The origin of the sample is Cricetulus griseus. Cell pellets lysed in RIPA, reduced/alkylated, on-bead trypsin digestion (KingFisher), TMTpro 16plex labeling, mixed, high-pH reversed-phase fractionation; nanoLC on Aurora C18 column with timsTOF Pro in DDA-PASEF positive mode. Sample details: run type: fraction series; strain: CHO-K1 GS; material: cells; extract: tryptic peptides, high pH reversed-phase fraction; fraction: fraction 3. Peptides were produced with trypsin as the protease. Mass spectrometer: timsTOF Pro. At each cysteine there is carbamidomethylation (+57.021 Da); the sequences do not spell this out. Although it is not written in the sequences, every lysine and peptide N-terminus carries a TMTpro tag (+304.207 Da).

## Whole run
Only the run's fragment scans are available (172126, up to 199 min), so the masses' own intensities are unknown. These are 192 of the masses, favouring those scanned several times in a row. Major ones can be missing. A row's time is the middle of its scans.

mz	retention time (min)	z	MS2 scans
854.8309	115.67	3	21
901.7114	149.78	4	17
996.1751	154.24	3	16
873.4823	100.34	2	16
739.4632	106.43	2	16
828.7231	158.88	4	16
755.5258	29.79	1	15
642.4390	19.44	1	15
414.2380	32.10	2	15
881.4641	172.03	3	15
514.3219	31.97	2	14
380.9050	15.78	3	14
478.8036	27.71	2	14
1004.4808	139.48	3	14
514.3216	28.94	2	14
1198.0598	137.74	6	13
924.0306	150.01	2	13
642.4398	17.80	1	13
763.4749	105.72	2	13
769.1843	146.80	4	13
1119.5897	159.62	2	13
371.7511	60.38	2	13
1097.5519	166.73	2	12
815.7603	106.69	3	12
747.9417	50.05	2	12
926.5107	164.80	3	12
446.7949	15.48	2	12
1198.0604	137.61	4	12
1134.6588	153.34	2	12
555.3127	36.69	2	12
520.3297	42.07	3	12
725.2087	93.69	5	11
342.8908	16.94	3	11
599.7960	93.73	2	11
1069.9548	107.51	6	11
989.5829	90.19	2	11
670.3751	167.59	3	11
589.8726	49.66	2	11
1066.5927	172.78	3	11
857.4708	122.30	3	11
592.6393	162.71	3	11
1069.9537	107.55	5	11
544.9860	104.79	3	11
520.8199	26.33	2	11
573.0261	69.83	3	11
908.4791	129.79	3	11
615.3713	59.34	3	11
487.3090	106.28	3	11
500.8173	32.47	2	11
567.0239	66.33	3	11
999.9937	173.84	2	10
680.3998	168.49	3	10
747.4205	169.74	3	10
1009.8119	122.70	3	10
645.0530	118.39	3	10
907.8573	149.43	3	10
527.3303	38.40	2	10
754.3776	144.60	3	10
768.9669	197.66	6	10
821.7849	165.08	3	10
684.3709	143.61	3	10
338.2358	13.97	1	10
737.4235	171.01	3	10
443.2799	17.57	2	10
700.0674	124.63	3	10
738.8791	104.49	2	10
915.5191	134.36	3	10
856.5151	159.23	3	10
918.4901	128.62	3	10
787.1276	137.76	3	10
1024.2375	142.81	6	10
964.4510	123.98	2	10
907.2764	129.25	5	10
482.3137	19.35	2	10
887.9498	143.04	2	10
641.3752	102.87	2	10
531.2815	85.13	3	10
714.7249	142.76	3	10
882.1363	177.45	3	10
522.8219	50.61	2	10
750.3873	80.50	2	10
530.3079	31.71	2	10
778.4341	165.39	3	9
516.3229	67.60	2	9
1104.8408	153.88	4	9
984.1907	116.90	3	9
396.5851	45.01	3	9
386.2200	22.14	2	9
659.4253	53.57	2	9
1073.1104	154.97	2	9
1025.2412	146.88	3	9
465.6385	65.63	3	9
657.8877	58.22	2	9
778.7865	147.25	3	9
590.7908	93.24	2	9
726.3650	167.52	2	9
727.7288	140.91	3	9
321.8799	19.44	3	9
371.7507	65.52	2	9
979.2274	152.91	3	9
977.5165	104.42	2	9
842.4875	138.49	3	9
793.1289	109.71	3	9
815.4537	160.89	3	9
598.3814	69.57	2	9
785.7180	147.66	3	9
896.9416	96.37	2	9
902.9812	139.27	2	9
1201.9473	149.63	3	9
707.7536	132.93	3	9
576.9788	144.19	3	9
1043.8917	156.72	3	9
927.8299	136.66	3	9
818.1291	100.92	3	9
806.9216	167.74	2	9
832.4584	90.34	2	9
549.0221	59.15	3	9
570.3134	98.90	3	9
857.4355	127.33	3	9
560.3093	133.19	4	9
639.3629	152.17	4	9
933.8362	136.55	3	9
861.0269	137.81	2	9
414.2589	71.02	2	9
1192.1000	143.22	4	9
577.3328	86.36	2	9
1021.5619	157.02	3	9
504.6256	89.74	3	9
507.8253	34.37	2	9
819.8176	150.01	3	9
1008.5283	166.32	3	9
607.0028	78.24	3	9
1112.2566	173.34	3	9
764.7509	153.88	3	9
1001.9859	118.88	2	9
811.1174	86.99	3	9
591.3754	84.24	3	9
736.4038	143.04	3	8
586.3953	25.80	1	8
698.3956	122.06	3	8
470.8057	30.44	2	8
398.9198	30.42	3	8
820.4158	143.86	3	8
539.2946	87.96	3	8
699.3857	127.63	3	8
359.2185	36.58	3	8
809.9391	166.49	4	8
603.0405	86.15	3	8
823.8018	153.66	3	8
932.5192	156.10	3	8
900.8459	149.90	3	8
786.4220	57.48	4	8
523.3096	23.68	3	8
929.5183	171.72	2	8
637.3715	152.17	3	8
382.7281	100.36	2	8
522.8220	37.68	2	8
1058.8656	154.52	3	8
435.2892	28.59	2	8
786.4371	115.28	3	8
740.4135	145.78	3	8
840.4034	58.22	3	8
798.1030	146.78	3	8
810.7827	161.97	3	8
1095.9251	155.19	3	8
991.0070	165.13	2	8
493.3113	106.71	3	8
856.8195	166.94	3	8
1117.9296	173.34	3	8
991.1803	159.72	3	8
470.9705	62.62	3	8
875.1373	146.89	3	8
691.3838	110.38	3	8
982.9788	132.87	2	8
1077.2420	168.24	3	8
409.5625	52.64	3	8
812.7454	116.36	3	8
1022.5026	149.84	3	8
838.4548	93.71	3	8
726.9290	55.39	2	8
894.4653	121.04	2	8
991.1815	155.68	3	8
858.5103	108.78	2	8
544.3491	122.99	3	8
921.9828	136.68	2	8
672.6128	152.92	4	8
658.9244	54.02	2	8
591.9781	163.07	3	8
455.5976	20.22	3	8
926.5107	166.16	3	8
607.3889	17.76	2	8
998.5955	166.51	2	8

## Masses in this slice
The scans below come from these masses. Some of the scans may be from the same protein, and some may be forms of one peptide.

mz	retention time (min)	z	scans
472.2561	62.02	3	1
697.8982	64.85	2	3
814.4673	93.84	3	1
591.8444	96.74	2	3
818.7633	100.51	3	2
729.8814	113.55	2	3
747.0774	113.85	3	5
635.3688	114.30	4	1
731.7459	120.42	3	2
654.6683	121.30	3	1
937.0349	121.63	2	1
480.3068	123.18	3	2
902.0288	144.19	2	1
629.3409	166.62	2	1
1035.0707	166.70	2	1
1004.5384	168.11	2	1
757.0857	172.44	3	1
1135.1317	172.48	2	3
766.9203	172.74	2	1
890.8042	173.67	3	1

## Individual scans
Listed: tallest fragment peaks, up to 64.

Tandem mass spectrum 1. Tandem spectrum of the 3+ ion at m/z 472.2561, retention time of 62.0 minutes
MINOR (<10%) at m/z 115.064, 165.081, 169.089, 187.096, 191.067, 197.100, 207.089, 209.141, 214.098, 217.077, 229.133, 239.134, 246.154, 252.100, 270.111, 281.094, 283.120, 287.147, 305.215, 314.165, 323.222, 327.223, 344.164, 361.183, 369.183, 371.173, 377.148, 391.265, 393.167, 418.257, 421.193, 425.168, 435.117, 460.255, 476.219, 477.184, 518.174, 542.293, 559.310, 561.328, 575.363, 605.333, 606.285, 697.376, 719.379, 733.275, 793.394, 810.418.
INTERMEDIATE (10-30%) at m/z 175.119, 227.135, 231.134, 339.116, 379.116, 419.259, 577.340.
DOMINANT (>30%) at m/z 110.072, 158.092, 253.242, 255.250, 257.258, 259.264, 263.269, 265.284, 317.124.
Best hit: NWNHVVDAR (99%)
Protein: SIN3-HDAC complex-associated factor (Sinhcaf, A0A8C2QBI7)
Ion assignments: immonium H at 110.07; y1-NH3 at 158.09; y1 at 175.12; y2-NH3 at 229.13; y2 at 246.15; whole tag at 305.22; y3 at 361.18; a1 at 391.27; b1 at 419.26; y4 at 460.26; y5-NH3 at 542.29; y5 at 559.31; a2 at 577.34; b2 at 605.33; b3 at 719.38; y7-NH3 at 793.39; y7 at 810.42

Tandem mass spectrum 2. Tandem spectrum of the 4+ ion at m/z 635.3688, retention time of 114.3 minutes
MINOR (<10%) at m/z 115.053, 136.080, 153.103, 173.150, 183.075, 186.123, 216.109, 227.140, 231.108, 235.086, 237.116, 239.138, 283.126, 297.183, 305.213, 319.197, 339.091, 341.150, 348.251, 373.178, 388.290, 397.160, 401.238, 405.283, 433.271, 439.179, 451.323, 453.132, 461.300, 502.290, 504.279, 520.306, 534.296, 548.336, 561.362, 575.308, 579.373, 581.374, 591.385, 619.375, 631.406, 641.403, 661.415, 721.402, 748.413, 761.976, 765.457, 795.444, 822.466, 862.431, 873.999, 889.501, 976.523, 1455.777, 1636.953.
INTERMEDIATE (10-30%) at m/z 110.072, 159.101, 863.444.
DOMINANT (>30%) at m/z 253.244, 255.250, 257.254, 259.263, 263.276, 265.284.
Best hit: QSVEDILKDHWQK (90%)
Protein: Phosphoglucomutase-1 (Pgm1, A0A8C2N9R4)
Ion assignments: immonium H at 110.07; whole tag at 305.21; a1 at 405.28; b1 at 433.27; y1 at 451.32; b2-H2O at 502.29; b2 at 520.31; y2 at 579.37; a3 at 591.39; b3 at 619.38; b4 at 748.41; y3 at 765.46; b5 at 863.44; b6 at 976.52; b9 at 1636.95

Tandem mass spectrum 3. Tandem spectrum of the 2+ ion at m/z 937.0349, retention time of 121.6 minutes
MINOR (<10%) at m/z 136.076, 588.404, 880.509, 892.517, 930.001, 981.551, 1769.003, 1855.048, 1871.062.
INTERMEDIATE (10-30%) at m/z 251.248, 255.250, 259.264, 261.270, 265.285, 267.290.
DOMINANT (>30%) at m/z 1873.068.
Best hit: VALYETPTGWK (90%)
Protein: Phosphoglucomutase-1 (Pgm1, A0A8C2N9R4)
Ion assignments: immonium Y at 136.08; b3 at 588.40; b5 at 880.51; y5 at 892.52; b6 at 981.55; p at 1873.07

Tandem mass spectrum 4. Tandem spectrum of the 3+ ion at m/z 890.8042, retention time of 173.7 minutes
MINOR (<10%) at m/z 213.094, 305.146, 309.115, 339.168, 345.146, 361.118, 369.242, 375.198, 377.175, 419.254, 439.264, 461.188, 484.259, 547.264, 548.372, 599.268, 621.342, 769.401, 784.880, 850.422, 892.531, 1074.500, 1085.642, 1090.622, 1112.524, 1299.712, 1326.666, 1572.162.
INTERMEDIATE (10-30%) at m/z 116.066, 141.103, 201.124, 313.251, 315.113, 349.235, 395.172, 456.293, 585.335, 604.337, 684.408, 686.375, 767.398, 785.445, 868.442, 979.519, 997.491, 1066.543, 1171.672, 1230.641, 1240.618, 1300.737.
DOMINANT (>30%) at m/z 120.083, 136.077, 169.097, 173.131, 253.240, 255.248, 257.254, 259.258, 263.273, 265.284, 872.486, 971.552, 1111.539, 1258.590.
Best hit: NANYTENFIQSIVSTVEPALR (99%)
Protein: Phosphoglucomutase-1 (Pgm1, A0A8C2N9R4)
Ion assignments: immonium F at 120.08; immonium Y at 136.08; internal PA-CO at 141.10; internal PA at 169.10; internal SI at 201.12; b1 at 419.25; y4-NH3 at 439.26; y4 at 456.29; y5 at 585.34; b3 at 604.34; y6 at 684.41; b4 at 767.40; y7 at 785.45; b5-H2O at 850.42; b5 at 868.44; y8 at 872.49; y9 at 971.55; b6 at 997.49; b7 at 1111.54; y11 at 1171.67; b8 at 1258.59; y12 at 1299.71

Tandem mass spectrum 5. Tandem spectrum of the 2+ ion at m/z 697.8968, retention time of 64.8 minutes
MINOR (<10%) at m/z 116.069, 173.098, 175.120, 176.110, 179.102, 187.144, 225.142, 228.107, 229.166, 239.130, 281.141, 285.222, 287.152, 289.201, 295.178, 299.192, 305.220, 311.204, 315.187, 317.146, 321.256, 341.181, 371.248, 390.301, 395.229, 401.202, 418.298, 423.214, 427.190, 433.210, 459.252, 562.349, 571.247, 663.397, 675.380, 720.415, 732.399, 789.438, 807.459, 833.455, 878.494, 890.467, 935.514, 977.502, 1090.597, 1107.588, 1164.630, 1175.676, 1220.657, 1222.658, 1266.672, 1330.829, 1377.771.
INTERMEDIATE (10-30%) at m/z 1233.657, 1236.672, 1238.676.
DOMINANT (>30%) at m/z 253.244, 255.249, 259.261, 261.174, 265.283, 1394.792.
Best hit: LSGTGSAGATIR (90%)
Protein: Phosphoglucomutase-1 (Pgm1, A0A8C2N9R4)
Ion assignments: y1 at 175.12; a1 at 390.30; b1 at 418.30; b3 at 562.35; b4 at 663.40; y7 at 675.38; b5 at 720.42; y8 at 732.40; b6-H2O at 789.44; b6 at 807.46; y9 at 833.46; b7 at 878.49; y10 at 890.47; b8 at 935.51; y11 at 977.50; b10 at 1107.59; b11 at 1220.66; p at 1394.79

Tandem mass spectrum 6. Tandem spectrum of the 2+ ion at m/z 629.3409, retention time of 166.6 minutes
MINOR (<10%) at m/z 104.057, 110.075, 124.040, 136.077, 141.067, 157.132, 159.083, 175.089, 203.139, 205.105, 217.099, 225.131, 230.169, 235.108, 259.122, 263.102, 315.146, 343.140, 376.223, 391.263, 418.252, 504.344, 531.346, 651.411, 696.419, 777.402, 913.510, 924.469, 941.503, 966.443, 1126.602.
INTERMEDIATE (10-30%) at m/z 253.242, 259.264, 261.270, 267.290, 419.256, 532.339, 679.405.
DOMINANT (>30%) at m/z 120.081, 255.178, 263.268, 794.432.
Best hit: NIFDFNAL (99%)
Protein: Phosphoglucomutase-1 (Pgm1, A0A8C2N9R4)
Ion assignments: immonium F at 120.08; y2 at 203.14; internal FD-CO at 235.11; internal FD at 263.10; a1 at 391.26; b1 at 419.26; a2 at 504.34; b2 at 532.34; a3 at 651.41; b3 at 679.41; b4-NH3 at 777.40; b4 at 794.43; a5 at 913.51; b5-NH3 at 924.47; b5 at 941.50; b7 at 1126.60

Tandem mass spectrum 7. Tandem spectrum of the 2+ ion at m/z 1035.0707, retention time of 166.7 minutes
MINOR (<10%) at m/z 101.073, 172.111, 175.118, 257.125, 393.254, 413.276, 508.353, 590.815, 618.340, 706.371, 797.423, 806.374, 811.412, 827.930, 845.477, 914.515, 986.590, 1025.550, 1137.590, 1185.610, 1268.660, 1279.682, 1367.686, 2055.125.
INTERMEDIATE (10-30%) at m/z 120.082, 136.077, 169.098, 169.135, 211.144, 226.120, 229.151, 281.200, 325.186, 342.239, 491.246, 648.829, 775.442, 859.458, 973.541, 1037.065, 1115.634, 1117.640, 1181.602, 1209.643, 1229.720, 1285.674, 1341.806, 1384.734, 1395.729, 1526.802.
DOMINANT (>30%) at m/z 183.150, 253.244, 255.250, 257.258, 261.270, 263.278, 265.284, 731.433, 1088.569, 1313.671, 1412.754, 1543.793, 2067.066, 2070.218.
Best hit: GAANINQDPQVMLAPLI (98%)
Protein: Phosphoglucomutase-1 (Pgm1, A0A8C2N9R4)
Ion assignments: internal AAN at 257.13; internal PQV at 325.19; y3 at 342.24; y4 at 413.28; b5 at 731.43; b6 at 845.48; b7 at 973.54; b8 at 1088.57; b9 at 1185.61; b10 at 1313.67; b11-NH3 at 1395.73; b11 at 1412.75; b12 at 1543.79

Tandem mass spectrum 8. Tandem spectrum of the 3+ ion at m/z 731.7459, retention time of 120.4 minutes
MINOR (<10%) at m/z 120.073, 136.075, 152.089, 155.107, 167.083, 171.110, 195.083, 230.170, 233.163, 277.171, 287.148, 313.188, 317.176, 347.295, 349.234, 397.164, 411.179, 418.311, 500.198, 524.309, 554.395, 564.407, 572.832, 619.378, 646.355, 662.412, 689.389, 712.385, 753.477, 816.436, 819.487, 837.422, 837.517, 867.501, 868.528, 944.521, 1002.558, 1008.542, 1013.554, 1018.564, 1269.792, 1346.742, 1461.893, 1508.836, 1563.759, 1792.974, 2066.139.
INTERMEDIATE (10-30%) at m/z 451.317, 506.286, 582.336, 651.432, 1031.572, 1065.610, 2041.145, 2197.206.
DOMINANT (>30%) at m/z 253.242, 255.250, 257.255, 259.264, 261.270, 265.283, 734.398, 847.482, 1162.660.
Best hit: SGGLDLPSPPTDTSLK (99%)
Protein: Procollagen C-endopeptidase enhancer 1 (H671_4g12064, G3I664)
Ion assignments: y1 at 451.32; b3 at 506.29; y7-H2O 2+ at 524.31; y2 at 564.41; y8-H2O 2+ at 572.83; b4 at 619.38; y3 at 651.43; b5 at 734.40; a6 at 819.49; b6 at 847.48; y5 at 867.50; b7 at 944.52; b8-H2O at 1013.55; b8 at 1031.57; y7 at 1065.61; y8 at 1162.66; y10 at 1346.74

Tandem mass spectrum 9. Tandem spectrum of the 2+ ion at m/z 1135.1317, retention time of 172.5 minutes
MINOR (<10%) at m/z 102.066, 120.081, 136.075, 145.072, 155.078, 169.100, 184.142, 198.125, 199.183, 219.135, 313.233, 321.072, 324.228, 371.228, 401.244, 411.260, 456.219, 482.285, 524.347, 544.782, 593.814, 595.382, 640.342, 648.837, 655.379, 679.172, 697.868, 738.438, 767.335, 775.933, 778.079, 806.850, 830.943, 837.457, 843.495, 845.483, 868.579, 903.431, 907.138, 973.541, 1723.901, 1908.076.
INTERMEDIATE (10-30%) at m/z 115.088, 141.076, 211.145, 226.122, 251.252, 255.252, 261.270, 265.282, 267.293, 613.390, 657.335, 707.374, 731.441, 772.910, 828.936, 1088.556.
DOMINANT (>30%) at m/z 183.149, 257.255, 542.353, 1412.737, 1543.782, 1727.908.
Compared with scan 7, this peptide measures about 200.12 Da heavier. Shared peaks include scan 7's b5, b6, b7, b8, b11 and b12. Moved by the same mass: that scan's y3 to 542.35 (y5 here), y4 to 613.39 (y6 here).
Best hit: GAANINQDPQVMLAPLISI (99%)
Protein: Phosphoglucomutase-1 (Pgm1, A0A8C2N9R4)
Ion assignments: internal PL-CO at 183.15; internal PL at 211.15; y2 at 219.14; internal PLI at 324.23; internal PLIS at 411.26; y5-H2O at 524.35; y5 at 542.35; y6-H2O at 595.38; y6 at 613.39; b5 at 731.44; b6 at 845.48; b7 at 973.54; b8 at 1088.56; b11 at 1412.74; b12 at 1543.78; b14 at 1727.91

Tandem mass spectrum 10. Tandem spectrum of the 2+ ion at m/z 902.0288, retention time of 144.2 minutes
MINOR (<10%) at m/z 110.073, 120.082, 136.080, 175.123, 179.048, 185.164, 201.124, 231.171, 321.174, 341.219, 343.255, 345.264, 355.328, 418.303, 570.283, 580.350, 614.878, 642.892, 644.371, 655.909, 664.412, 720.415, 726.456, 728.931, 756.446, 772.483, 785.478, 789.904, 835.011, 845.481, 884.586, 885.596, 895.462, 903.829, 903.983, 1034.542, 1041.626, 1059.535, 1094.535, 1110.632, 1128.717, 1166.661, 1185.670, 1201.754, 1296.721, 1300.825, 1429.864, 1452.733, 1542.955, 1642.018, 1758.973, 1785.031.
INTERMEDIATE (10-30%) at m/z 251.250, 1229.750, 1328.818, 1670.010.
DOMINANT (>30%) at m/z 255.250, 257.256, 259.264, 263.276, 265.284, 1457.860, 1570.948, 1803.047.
Best hit: FKPFTVEIVD (99%)
Protein: Phosphoglucomutase-1 (Pgm1, A0A8C2N9R4)
Ion assignments: immonium F at 120.08; b6-H2O 2+ at 655.91; b2 at 884.59; b2 isotope at 885.60; a5 at 1201.75; b5 at 1229.75; a6 at 1300.83; b6 at 1328.82; a7 at 1429.86; b7 at 1457.86; a8 at 1542.96; b8 at 1570.95; a9 at 1642.02; b9 at 1670.01; p at 1803.05

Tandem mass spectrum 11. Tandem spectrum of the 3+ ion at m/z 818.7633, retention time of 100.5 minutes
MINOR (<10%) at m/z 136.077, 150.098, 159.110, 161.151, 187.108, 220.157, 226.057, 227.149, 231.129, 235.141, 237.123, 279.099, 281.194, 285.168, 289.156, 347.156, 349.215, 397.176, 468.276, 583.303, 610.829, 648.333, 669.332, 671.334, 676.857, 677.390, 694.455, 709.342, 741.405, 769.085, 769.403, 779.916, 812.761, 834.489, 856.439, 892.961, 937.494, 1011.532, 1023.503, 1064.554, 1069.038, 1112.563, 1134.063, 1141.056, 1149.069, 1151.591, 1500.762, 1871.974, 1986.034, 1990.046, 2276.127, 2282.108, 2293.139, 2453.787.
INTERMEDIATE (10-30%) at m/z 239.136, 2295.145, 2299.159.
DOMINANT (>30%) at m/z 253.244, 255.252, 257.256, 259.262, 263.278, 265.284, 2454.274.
Best hit: YDSVSVFNGAVSDDSKR (90%)
Protein: Procollagen C-endopeptidase enhancer 1 (H671_4g12064, G3I664)
Ion assignments: immonium Y at 136.08; b1 at 468.28; b2 at 583.30; y9-H2O 2+ at 610.83; y10 2+ at 676.86; y3 at 694.46; a4 at 741.41; b4 at 769.40; p-H2O 3+ at 812.76; b5 at 856.44; b6-H2O at 937.49; y6 at 1011.53; y15 at 1871.97; p at 2454.27

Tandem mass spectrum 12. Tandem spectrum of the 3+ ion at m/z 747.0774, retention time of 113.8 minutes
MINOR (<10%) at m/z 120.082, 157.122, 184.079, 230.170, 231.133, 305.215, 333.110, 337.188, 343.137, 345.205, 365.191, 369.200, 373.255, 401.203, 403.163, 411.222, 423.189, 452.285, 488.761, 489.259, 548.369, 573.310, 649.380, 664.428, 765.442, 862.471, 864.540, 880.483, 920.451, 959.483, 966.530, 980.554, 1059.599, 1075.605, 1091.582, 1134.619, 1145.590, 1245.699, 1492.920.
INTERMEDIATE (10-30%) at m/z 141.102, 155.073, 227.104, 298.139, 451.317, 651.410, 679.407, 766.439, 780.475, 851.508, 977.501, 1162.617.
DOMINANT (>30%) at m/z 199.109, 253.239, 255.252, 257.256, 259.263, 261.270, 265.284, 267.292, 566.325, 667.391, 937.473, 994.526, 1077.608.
Best hit: FNISNGGPAPEAITDK (99%)
Protein: Phosphoglucomutase-1 (Pgm1, A0A8C2N9R4)
Ion assignments: immonium F at 120.08; internal APE at 298.14; whole tag at 305.22; internal AITD at 401.20; internal PEAI at 411.22; y1 at 451.32; b1 at 452.29; b2 at 566.33; y3-H2O at 649.38; a3 at 651.41; y3 at 667.39; b3 at 679.41; b4 at 766.44; y4 at 780.48; y5 at 851.51; b5-H2O at 862.47; b5 at 880.48; a7 at 966.53; b7-NH3 at 977.50; y6 at 980.55; b7 at 994.53; y7-H2O at 1059.60; y7 at 1077.61; b8 at 1091.58; a9 at 1134.62; b9-NH3 at 1145.59; b9 at 1162.62; y9 at 1245.70

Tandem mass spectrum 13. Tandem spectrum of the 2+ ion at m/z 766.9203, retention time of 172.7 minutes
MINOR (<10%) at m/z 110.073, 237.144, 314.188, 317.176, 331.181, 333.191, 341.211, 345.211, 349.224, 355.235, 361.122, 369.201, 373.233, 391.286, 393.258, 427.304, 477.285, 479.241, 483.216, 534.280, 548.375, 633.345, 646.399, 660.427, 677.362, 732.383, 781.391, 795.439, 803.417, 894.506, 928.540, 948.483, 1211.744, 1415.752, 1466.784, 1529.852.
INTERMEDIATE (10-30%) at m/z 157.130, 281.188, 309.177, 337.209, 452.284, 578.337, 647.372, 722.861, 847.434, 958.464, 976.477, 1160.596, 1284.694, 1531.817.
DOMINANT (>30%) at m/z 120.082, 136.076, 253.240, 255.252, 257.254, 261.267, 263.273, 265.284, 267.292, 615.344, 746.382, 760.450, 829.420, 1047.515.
Best hit: FYMTEAIQLI (99%)
Protein: Phosphoglucomutase-1 (Pgm1, A0A8C2N9R4)
Ion assignments: immonium F at 120.08; immonium Y at 136.08; y3-H2O at 355.24; b1 at 452.28; b2 at 615.34; b3 at 746.38; b4-H2O at 829.42; b4 at 847.43; a5 at 948.48; b5-H2O at 958.46; b5 at 976.48; b6 at 1047.52; b7 at 1160.60

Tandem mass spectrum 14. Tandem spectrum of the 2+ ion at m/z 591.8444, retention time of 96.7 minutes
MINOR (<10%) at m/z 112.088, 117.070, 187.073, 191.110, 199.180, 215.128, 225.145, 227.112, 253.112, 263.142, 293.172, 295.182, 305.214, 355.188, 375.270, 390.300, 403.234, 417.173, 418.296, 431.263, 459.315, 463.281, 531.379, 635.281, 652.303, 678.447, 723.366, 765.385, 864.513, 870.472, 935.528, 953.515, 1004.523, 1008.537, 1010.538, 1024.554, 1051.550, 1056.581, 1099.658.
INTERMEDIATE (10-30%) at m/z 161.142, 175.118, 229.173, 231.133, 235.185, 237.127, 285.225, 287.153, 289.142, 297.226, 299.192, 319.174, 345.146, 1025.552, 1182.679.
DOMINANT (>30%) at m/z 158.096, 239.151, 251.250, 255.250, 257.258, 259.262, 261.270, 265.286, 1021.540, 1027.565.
Best hit: LIFADGSR (90%)
Protein: Phosphoglucomutase-1 (Pgm1, A0A8C2N9R4)
Ion assignments: y1 at 175.12; whole tag at 305.21; y3 at 319.17; a1 at 390.30; y4-NH3 at 417.17; b1 at 418.30; b2 at 531.38; y6-NH3 at 635.28; y6 at 652.30; b3 at 678.45; y7 at 765.39; b5 at 864.51; p at 1182.68

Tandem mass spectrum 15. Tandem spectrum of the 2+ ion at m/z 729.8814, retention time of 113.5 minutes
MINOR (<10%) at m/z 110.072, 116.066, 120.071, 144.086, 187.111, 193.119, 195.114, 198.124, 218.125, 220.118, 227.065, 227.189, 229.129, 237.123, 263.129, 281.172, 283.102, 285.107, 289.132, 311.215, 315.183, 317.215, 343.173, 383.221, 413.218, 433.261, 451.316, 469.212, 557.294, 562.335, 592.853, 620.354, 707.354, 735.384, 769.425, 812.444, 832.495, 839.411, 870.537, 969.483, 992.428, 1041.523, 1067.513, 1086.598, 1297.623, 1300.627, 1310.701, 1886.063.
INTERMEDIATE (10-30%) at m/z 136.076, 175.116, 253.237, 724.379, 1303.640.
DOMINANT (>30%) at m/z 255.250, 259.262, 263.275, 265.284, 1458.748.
Best hit: SVEDYAAMLR (70%); else another sequence or form (30%)
Protein: Phosphoglucomutase-1 (Pgm1, A0A8C2N9R4), if the peptide is right
Ion assignments: immonium Y at 136.08; y1 at 175.12; b3 at 620.35; y6-NH3 at 707.35; y6 at 724.38; b4 at 735.38; y7 at 839.41; b6 at 969.48; y9 at 1067.51; p at 1458.75

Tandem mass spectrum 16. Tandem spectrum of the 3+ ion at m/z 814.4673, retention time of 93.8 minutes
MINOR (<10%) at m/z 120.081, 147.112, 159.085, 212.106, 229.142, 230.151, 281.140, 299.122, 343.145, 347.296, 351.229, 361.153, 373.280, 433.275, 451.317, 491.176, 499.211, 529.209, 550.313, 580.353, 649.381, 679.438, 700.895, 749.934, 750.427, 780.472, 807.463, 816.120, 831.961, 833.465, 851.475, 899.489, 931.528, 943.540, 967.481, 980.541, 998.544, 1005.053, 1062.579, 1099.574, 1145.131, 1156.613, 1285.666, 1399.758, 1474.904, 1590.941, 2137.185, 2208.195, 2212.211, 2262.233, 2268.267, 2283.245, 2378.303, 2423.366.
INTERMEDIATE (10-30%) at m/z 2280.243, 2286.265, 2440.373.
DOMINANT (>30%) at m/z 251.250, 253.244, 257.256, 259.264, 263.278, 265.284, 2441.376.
Best hit: QFSANDKVYTVEK (90%)
Protein: Phosphoglucomutase-1 (Pgm1, A0A8C2N9R4)
Ion assignments: immonium F at 120.08; b1 at 433.28; y1 at 451.32; y2 at 580.35; y3 at 679.44; b8 2+ at 749.93; y4 at 780.47; b11 2+ at 931.53; y5 at 943.54; b6 at 967.48; y12 2+ at 1005.05; b7 at 1399.76; y7 at 1474.90; p at 2441.38

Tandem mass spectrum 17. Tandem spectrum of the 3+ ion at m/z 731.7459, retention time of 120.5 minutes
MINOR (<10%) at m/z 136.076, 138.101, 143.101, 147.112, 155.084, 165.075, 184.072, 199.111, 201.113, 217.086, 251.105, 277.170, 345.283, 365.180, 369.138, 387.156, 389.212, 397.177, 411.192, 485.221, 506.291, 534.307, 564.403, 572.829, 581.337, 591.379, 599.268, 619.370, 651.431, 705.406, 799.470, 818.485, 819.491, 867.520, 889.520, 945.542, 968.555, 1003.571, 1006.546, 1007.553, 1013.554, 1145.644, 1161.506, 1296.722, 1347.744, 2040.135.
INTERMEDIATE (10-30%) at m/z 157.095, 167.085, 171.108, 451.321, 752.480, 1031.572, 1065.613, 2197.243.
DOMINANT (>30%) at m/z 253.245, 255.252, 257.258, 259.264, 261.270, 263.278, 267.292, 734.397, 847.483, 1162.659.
The same precursor as scan 8 and at about the same time. Recurring here: that scan's b6, b8, y1, y2, y3, y5, y7 and y8.
Best hit: SGGLDLPSPPTDTSLK (99%)
Protein: Procollagen C-endopeptidase enhancer 1 (H671_4g12064, G3I664)
Ion assignments: y1 at 451.32; b3 at 506.29; y2 at 564.40; y8-H2O 2+ at 572.83; a4 at 591.38; internal PPTDTS at 599.27; b4 at 619.37; y3 at 651.43; b5 at 734.40; y4 at 752.48; a6 at 819.49; b6 at 847.48; y5 at 867.52; y6 at 968.56; a8 at 1003.57; b8-H2O at 1013.55; b8 at 1031.57; y7 at 1065.61; y8-NH3 at 1145.64; y8 at 1162.66

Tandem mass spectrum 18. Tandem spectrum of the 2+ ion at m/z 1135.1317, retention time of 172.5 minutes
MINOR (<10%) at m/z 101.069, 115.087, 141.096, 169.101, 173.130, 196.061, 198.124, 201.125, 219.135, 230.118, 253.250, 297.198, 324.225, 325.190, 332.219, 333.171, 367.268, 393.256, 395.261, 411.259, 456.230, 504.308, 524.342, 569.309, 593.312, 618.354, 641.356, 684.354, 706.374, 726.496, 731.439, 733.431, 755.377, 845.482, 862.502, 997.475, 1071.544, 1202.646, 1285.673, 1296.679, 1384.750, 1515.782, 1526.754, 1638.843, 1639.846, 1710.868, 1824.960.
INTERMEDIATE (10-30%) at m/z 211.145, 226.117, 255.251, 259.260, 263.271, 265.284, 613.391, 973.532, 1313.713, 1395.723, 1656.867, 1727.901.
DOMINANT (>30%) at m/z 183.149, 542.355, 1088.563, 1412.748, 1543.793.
Same precursor as scan 9 and at about the same time. Shared peaks include scan 9's b7, b8, b11, b12, b14, y2, y5 and y6.
Best hit: GAANINQDPQVMLAPLISI (99%)
Protein: Phosphoglucomutase-1 (Pgm1, A0A8C2N9R4)
Ion assignments: internal PL-CO at 183.15; internal PQ-CO at 198.12; y2-H2O at 201.13; internal PL at 211.15; y2 at 219.14; internal PQ at 226.12; internal PQV at 325.19; y3 at 332.22; internal PLIS at 411.26; internal PQVM at 456.23; b3 at 504.31; y5-H2O at 524.34; y5 at 542.36; internal PQVML at 569.31; y6 at 613.39; b4 at 618.35; b5 at 731.44; b6 at 845.48; b7 at 973.53; b8-NH3 at 1071.54; b8 at 1088.56; a11 at 1384.75; b11-NH3 at 1395.72; b11 at 1412.75; a12 at 1515.78; b12-NH3 at 1526.75; b12 at 1543.79; b13-H2O at 1638.84; b13-NH3 at 1639.85; b13 at 1656.87; b14-NH3 at 1710.87; b14 at 1727.90; b15 at 1824.96

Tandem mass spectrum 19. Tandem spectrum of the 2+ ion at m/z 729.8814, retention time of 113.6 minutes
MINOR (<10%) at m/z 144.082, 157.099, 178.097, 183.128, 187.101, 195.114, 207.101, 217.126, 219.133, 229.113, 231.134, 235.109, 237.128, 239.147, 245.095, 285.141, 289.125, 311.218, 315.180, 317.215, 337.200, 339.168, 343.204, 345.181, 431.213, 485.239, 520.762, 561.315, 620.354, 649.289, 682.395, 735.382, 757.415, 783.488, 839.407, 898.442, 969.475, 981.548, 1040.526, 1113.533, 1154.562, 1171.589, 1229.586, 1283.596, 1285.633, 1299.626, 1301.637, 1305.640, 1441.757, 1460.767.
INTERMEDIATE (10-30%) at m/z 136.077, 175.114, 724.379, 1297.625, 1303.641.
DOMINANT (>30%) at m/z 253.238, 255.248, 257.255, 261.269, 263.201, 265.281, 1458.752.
Best hit: SVEDYAAMLR (80%); else another sequence or form (20%)
Protein: Phosphoglucomutase-1 (Pgm1, A0A8C2N9R4), if the peptide is right
Ion assignments: immonium Y at 136.08; y5 at 561.32; b3 at 620.35; y6 at 724.38; b4 at 735.38; y7 at 839.41; b5 at 898.44; b6 at 969.48; b7 at 1040.53; p at 1458.75

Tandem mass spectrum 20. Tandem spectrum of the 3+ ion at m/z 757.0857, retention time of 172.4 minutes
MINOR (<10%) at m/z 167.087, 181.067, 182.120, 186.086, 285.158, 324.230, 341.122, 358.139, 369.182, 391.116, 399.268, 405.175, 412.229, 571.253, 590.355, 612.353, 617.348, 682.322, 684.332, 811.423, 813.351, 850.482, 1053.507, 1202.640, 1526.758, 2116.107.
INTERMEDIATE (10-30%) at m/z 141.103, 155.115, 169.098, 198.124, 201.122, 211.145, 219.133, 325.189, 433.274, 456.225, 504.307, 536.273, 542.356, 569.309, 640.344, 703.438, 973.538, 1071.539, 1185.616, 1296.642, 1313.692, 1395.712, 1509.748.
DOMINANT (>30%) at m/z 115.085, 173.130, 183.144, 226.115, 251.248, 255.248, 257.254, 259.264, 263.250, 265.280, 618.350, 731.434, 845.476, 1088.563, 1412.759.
The same neutral mass as scan 9, in a different charge state and at about the same time. The peaks in common include that scan's b5, b6, b7, b8, b11, y2 and y5.
Best hit: GAANINQDPQVMLAPLISI (99%)
Protein: Phosphoglucomutase-1 (Pgm1, A0A8C2N9R4)
Ion assignments: y2-H2O at 201.12; y2 at 219.13; internal PLI at 324.23; internal PQV at 325.19; b2 at 433.27; internal PQVM at 456.23; b3 at 504.31; y5 at 542.36; internal PQVML at 569.31; a4 at 590.36; b4 at 618.35; internal PQVMLA at 640.34; a5 at 703.44; b5 at 731.43; b6 at 845.48; b7 at 973.54; b8-NH3 at 1071.54; b8 at 1088.56; b9 at 1185.62; b10-NH3 at 1296.64; b10 at 1313.69; b11-NH3 at 1395.71; b11 at 1412.76; b12-NH3 at 1526.76

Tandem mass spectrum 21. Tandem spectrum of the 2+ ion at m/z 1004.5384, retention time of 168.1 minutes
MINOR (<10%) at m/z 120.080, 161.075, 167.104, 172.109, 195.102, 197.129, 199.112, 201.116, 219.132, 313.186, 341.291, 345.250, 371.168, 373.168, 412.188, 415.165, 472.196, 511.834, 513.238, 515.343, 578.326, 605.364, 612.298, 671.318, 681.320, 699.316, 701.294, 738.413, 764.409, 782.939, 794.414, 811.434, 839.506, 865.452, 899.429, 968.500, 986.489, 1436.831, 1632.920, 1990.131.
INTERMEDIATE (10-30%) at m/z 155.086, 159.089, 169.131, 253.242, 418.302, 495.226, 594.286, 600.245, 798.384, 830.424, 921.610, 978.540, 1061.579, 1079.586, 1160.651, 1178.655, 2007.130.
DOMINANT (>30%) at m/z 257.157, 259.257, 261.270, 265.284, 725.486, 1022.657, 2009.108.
Best hit: CIWTITVPEGQTVSL (95%)
Protein: Procollagen C-endopeptidase enhancer 1 (H671_4g12064, G3I664)
Ion assignments: immonium W at 159.09; y2 at 219.13; b2 at 578.33; b3 at 764.41; y8 at 830.42; b4 at 865.45; b5 at 978.54; b6-H2O at 1061.58; b6 at 1079.59; b7-H2O at 1160.65; b7 at 1178.66

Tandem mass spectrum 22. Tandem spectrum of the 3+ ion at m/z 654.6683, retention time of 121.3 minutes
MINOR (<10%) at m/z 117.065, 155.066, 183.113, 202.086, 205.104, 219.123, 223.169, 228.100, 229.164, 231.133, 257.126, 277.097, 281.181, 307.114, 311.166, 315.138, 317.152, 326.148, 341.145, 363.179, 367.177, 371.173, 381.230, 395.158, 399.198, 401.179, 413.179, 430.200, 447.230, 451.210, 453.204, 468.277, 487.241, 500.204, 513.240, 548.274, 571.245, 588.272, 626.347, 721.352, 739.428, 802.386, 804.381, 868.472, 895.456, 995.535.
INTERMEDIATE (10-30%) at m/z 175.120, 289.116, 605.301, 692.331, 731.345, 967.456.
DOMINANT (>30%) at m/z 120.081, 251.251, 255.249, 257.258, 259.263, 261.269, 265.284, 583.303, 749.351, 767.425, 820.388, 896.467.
Best hit: YDALEVFAGSGTSGQR (99%)
Protein: Procollagen C-endopeptidase enhancer 1 (H671_4g12064, G3I664)
Ion assignments: immonium F at 120.08; y1 at 175.12; y4-NH3 at 430.20; y4 at 447.23; b1 at 468.28; y5 at 548.27; b2 at 583.30; y6-NH3 at 588.27; y6 at 605.30; a3 at 626.35; y7 at 692.33; y8-H2O at 731.35; a4 at 739.43; y8 at 749.35; b4 at 767.43; y9-H2O at 802.39; y9 at 820.39; a5 at 868.47; b5 at 896.47; y10 at 967.46; b6 at 995.54

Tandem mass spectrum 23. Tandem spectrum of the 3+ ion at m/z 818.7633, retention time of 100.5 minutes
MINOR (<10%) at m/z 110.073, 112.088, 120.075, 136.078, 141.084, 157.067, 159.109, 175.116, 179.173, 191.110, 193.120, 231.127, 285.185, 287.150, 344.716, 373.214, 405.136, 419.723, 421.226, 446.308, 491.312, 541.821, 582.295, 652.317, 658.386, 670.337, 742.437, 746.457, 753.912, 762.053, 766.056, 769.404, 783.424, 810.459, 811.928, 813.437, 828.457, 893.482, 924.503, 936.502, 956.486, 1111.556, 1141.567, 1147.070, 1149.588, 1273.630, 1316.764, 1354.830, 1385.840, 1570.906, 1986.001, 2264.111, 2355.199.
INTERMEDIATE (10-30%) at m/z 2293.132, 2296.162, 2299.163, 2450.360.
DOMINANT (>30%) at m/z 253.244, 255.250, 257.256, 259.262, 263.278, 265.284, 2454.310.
Best hit: YDSVSVFNGAVSDDSKR (90%)
Protein: Procollagen C-endopeptidase enhancer 1 (H671_4g12064, G3I664)
Ion assignments: immonium R-NH3 at 112.09; immonium Y at 136.08; y1 at 175.12; b3-H2O at 652.32; b3 at 670.34; b4 at 769.40; y5 at 924.50; y15 2+ at 936.50; b9 at 1273.63

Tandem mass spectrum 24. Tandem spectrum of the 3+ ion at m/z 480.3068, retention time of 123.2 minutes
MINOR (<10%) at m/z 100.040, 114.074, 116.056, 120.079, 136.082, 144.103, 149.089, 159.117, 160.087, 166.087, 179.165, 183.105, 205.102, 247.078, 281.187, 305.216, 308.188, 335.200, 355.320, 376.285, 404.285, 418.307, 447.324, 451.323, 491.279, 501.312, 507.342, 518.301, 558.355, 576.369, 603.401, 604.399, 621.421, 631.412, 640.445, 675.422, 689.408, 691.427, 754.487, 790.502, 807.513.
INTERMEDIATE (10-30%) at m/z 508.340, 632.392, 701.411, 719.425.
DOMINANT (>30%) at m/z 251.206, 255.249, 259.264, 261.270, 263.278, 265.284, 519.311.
Best hit: VDLSVLGK (99%)
Protein: Phosphoglucomutase-1 (Pgm1, A0A8C2N9R4)
Ion assignments: whole tag at 305.22; a1 at 376.29; b1 at 404.29; y1 at 451.32; y2 at 508.34; b2 at 519.31; a3 at 604.40; y3 at 621.42; b3 at 632.39; a4 at 691.43; b4-H2O at 701.41; b4 at 719.43; y5-NH3 at 790.50; y5 at 807.51

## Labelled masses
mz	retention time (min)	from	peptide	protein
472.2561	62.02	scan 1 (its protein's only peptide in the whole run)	NWNHVVDAR	Sinhcaf (rests on one peptide)
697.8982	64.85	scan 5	LSGTGSAGATIR	Pgm1
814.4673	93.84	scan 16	QFSANDKVYTVEK	Pgm1
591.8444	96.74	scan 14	LIFADGSR	Pgm1
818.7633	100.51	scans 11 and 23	YDSVSVFNGAVSDDSKR	Procollagen C-endopeptidase enhancer 1 (G3I664)
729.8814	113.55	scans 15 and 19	SVEDYAAMLR (uncertain)	Pgm1, if the peptide is right
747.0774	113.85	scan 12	FNISNGGPAPEAITDK	Pgm1
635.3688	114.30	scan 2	QSVEDILKDHWQK	Pgm1
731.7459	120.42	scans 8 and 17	SGGLDLPSPPTDTSLK	Procollagen C-endopeptidase enhancer 1 (G3I664)
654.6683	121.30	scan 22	YDALEVFAGSGTSGQR	Procollagen C-endopeptidase enhancer 1 (G3I664)
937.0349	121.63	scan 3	VALYETPTGWK	Pgm1
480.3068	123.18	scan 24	VDLSVLGK	Pgm1
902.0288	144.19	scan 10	FKPFTVEIVD	Pgm1
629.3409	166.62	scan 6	NIFDFNAL	Pgm1
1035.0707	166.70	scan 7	GAANINQDPQVMLAPLI	Pgm1
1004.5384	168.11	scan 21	CIWTITVPEGQTVSL	Procollagen C-endopeptidase enhancer 1 (G3I664)
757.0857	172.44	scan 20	GAANINQDPQVMLAPLISI	Pgm1
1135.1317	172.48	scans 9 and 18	GAANINQDPQVMLAPLISI	Pgm1
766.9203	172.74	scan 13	FYMTEAIQLI	Pgm1
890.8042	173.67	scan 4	NANYTENFIQSIVSTVEPALR	Pgm1

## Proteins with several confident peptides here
- Scans 2, 3, 4, 5, 6, 7, 9, 10, 12, 13, 14, 16, 18, 20 and 24: 13 peptides of Phosphoglucomutase-1 (Pgm1, A0A8C2N9R4). These scans cover residues 32-52, 65-74, 131-146, 165-172, 181-190, 201-208, 350-360, 407-419, 458-470, 492-499, 504-515 and 524-542 of its 562 residues. Scans 15 and 19 may belong here too.
- Scans 8, 11, 17, 21, 22 and 23: 4 peptides of Procollagen C-endopeptidase enhancer 1 (H671_4g12064, G3I664). These scans cover residues 62-76, 91-106, 255-271 and 430-445 of its 509 residues.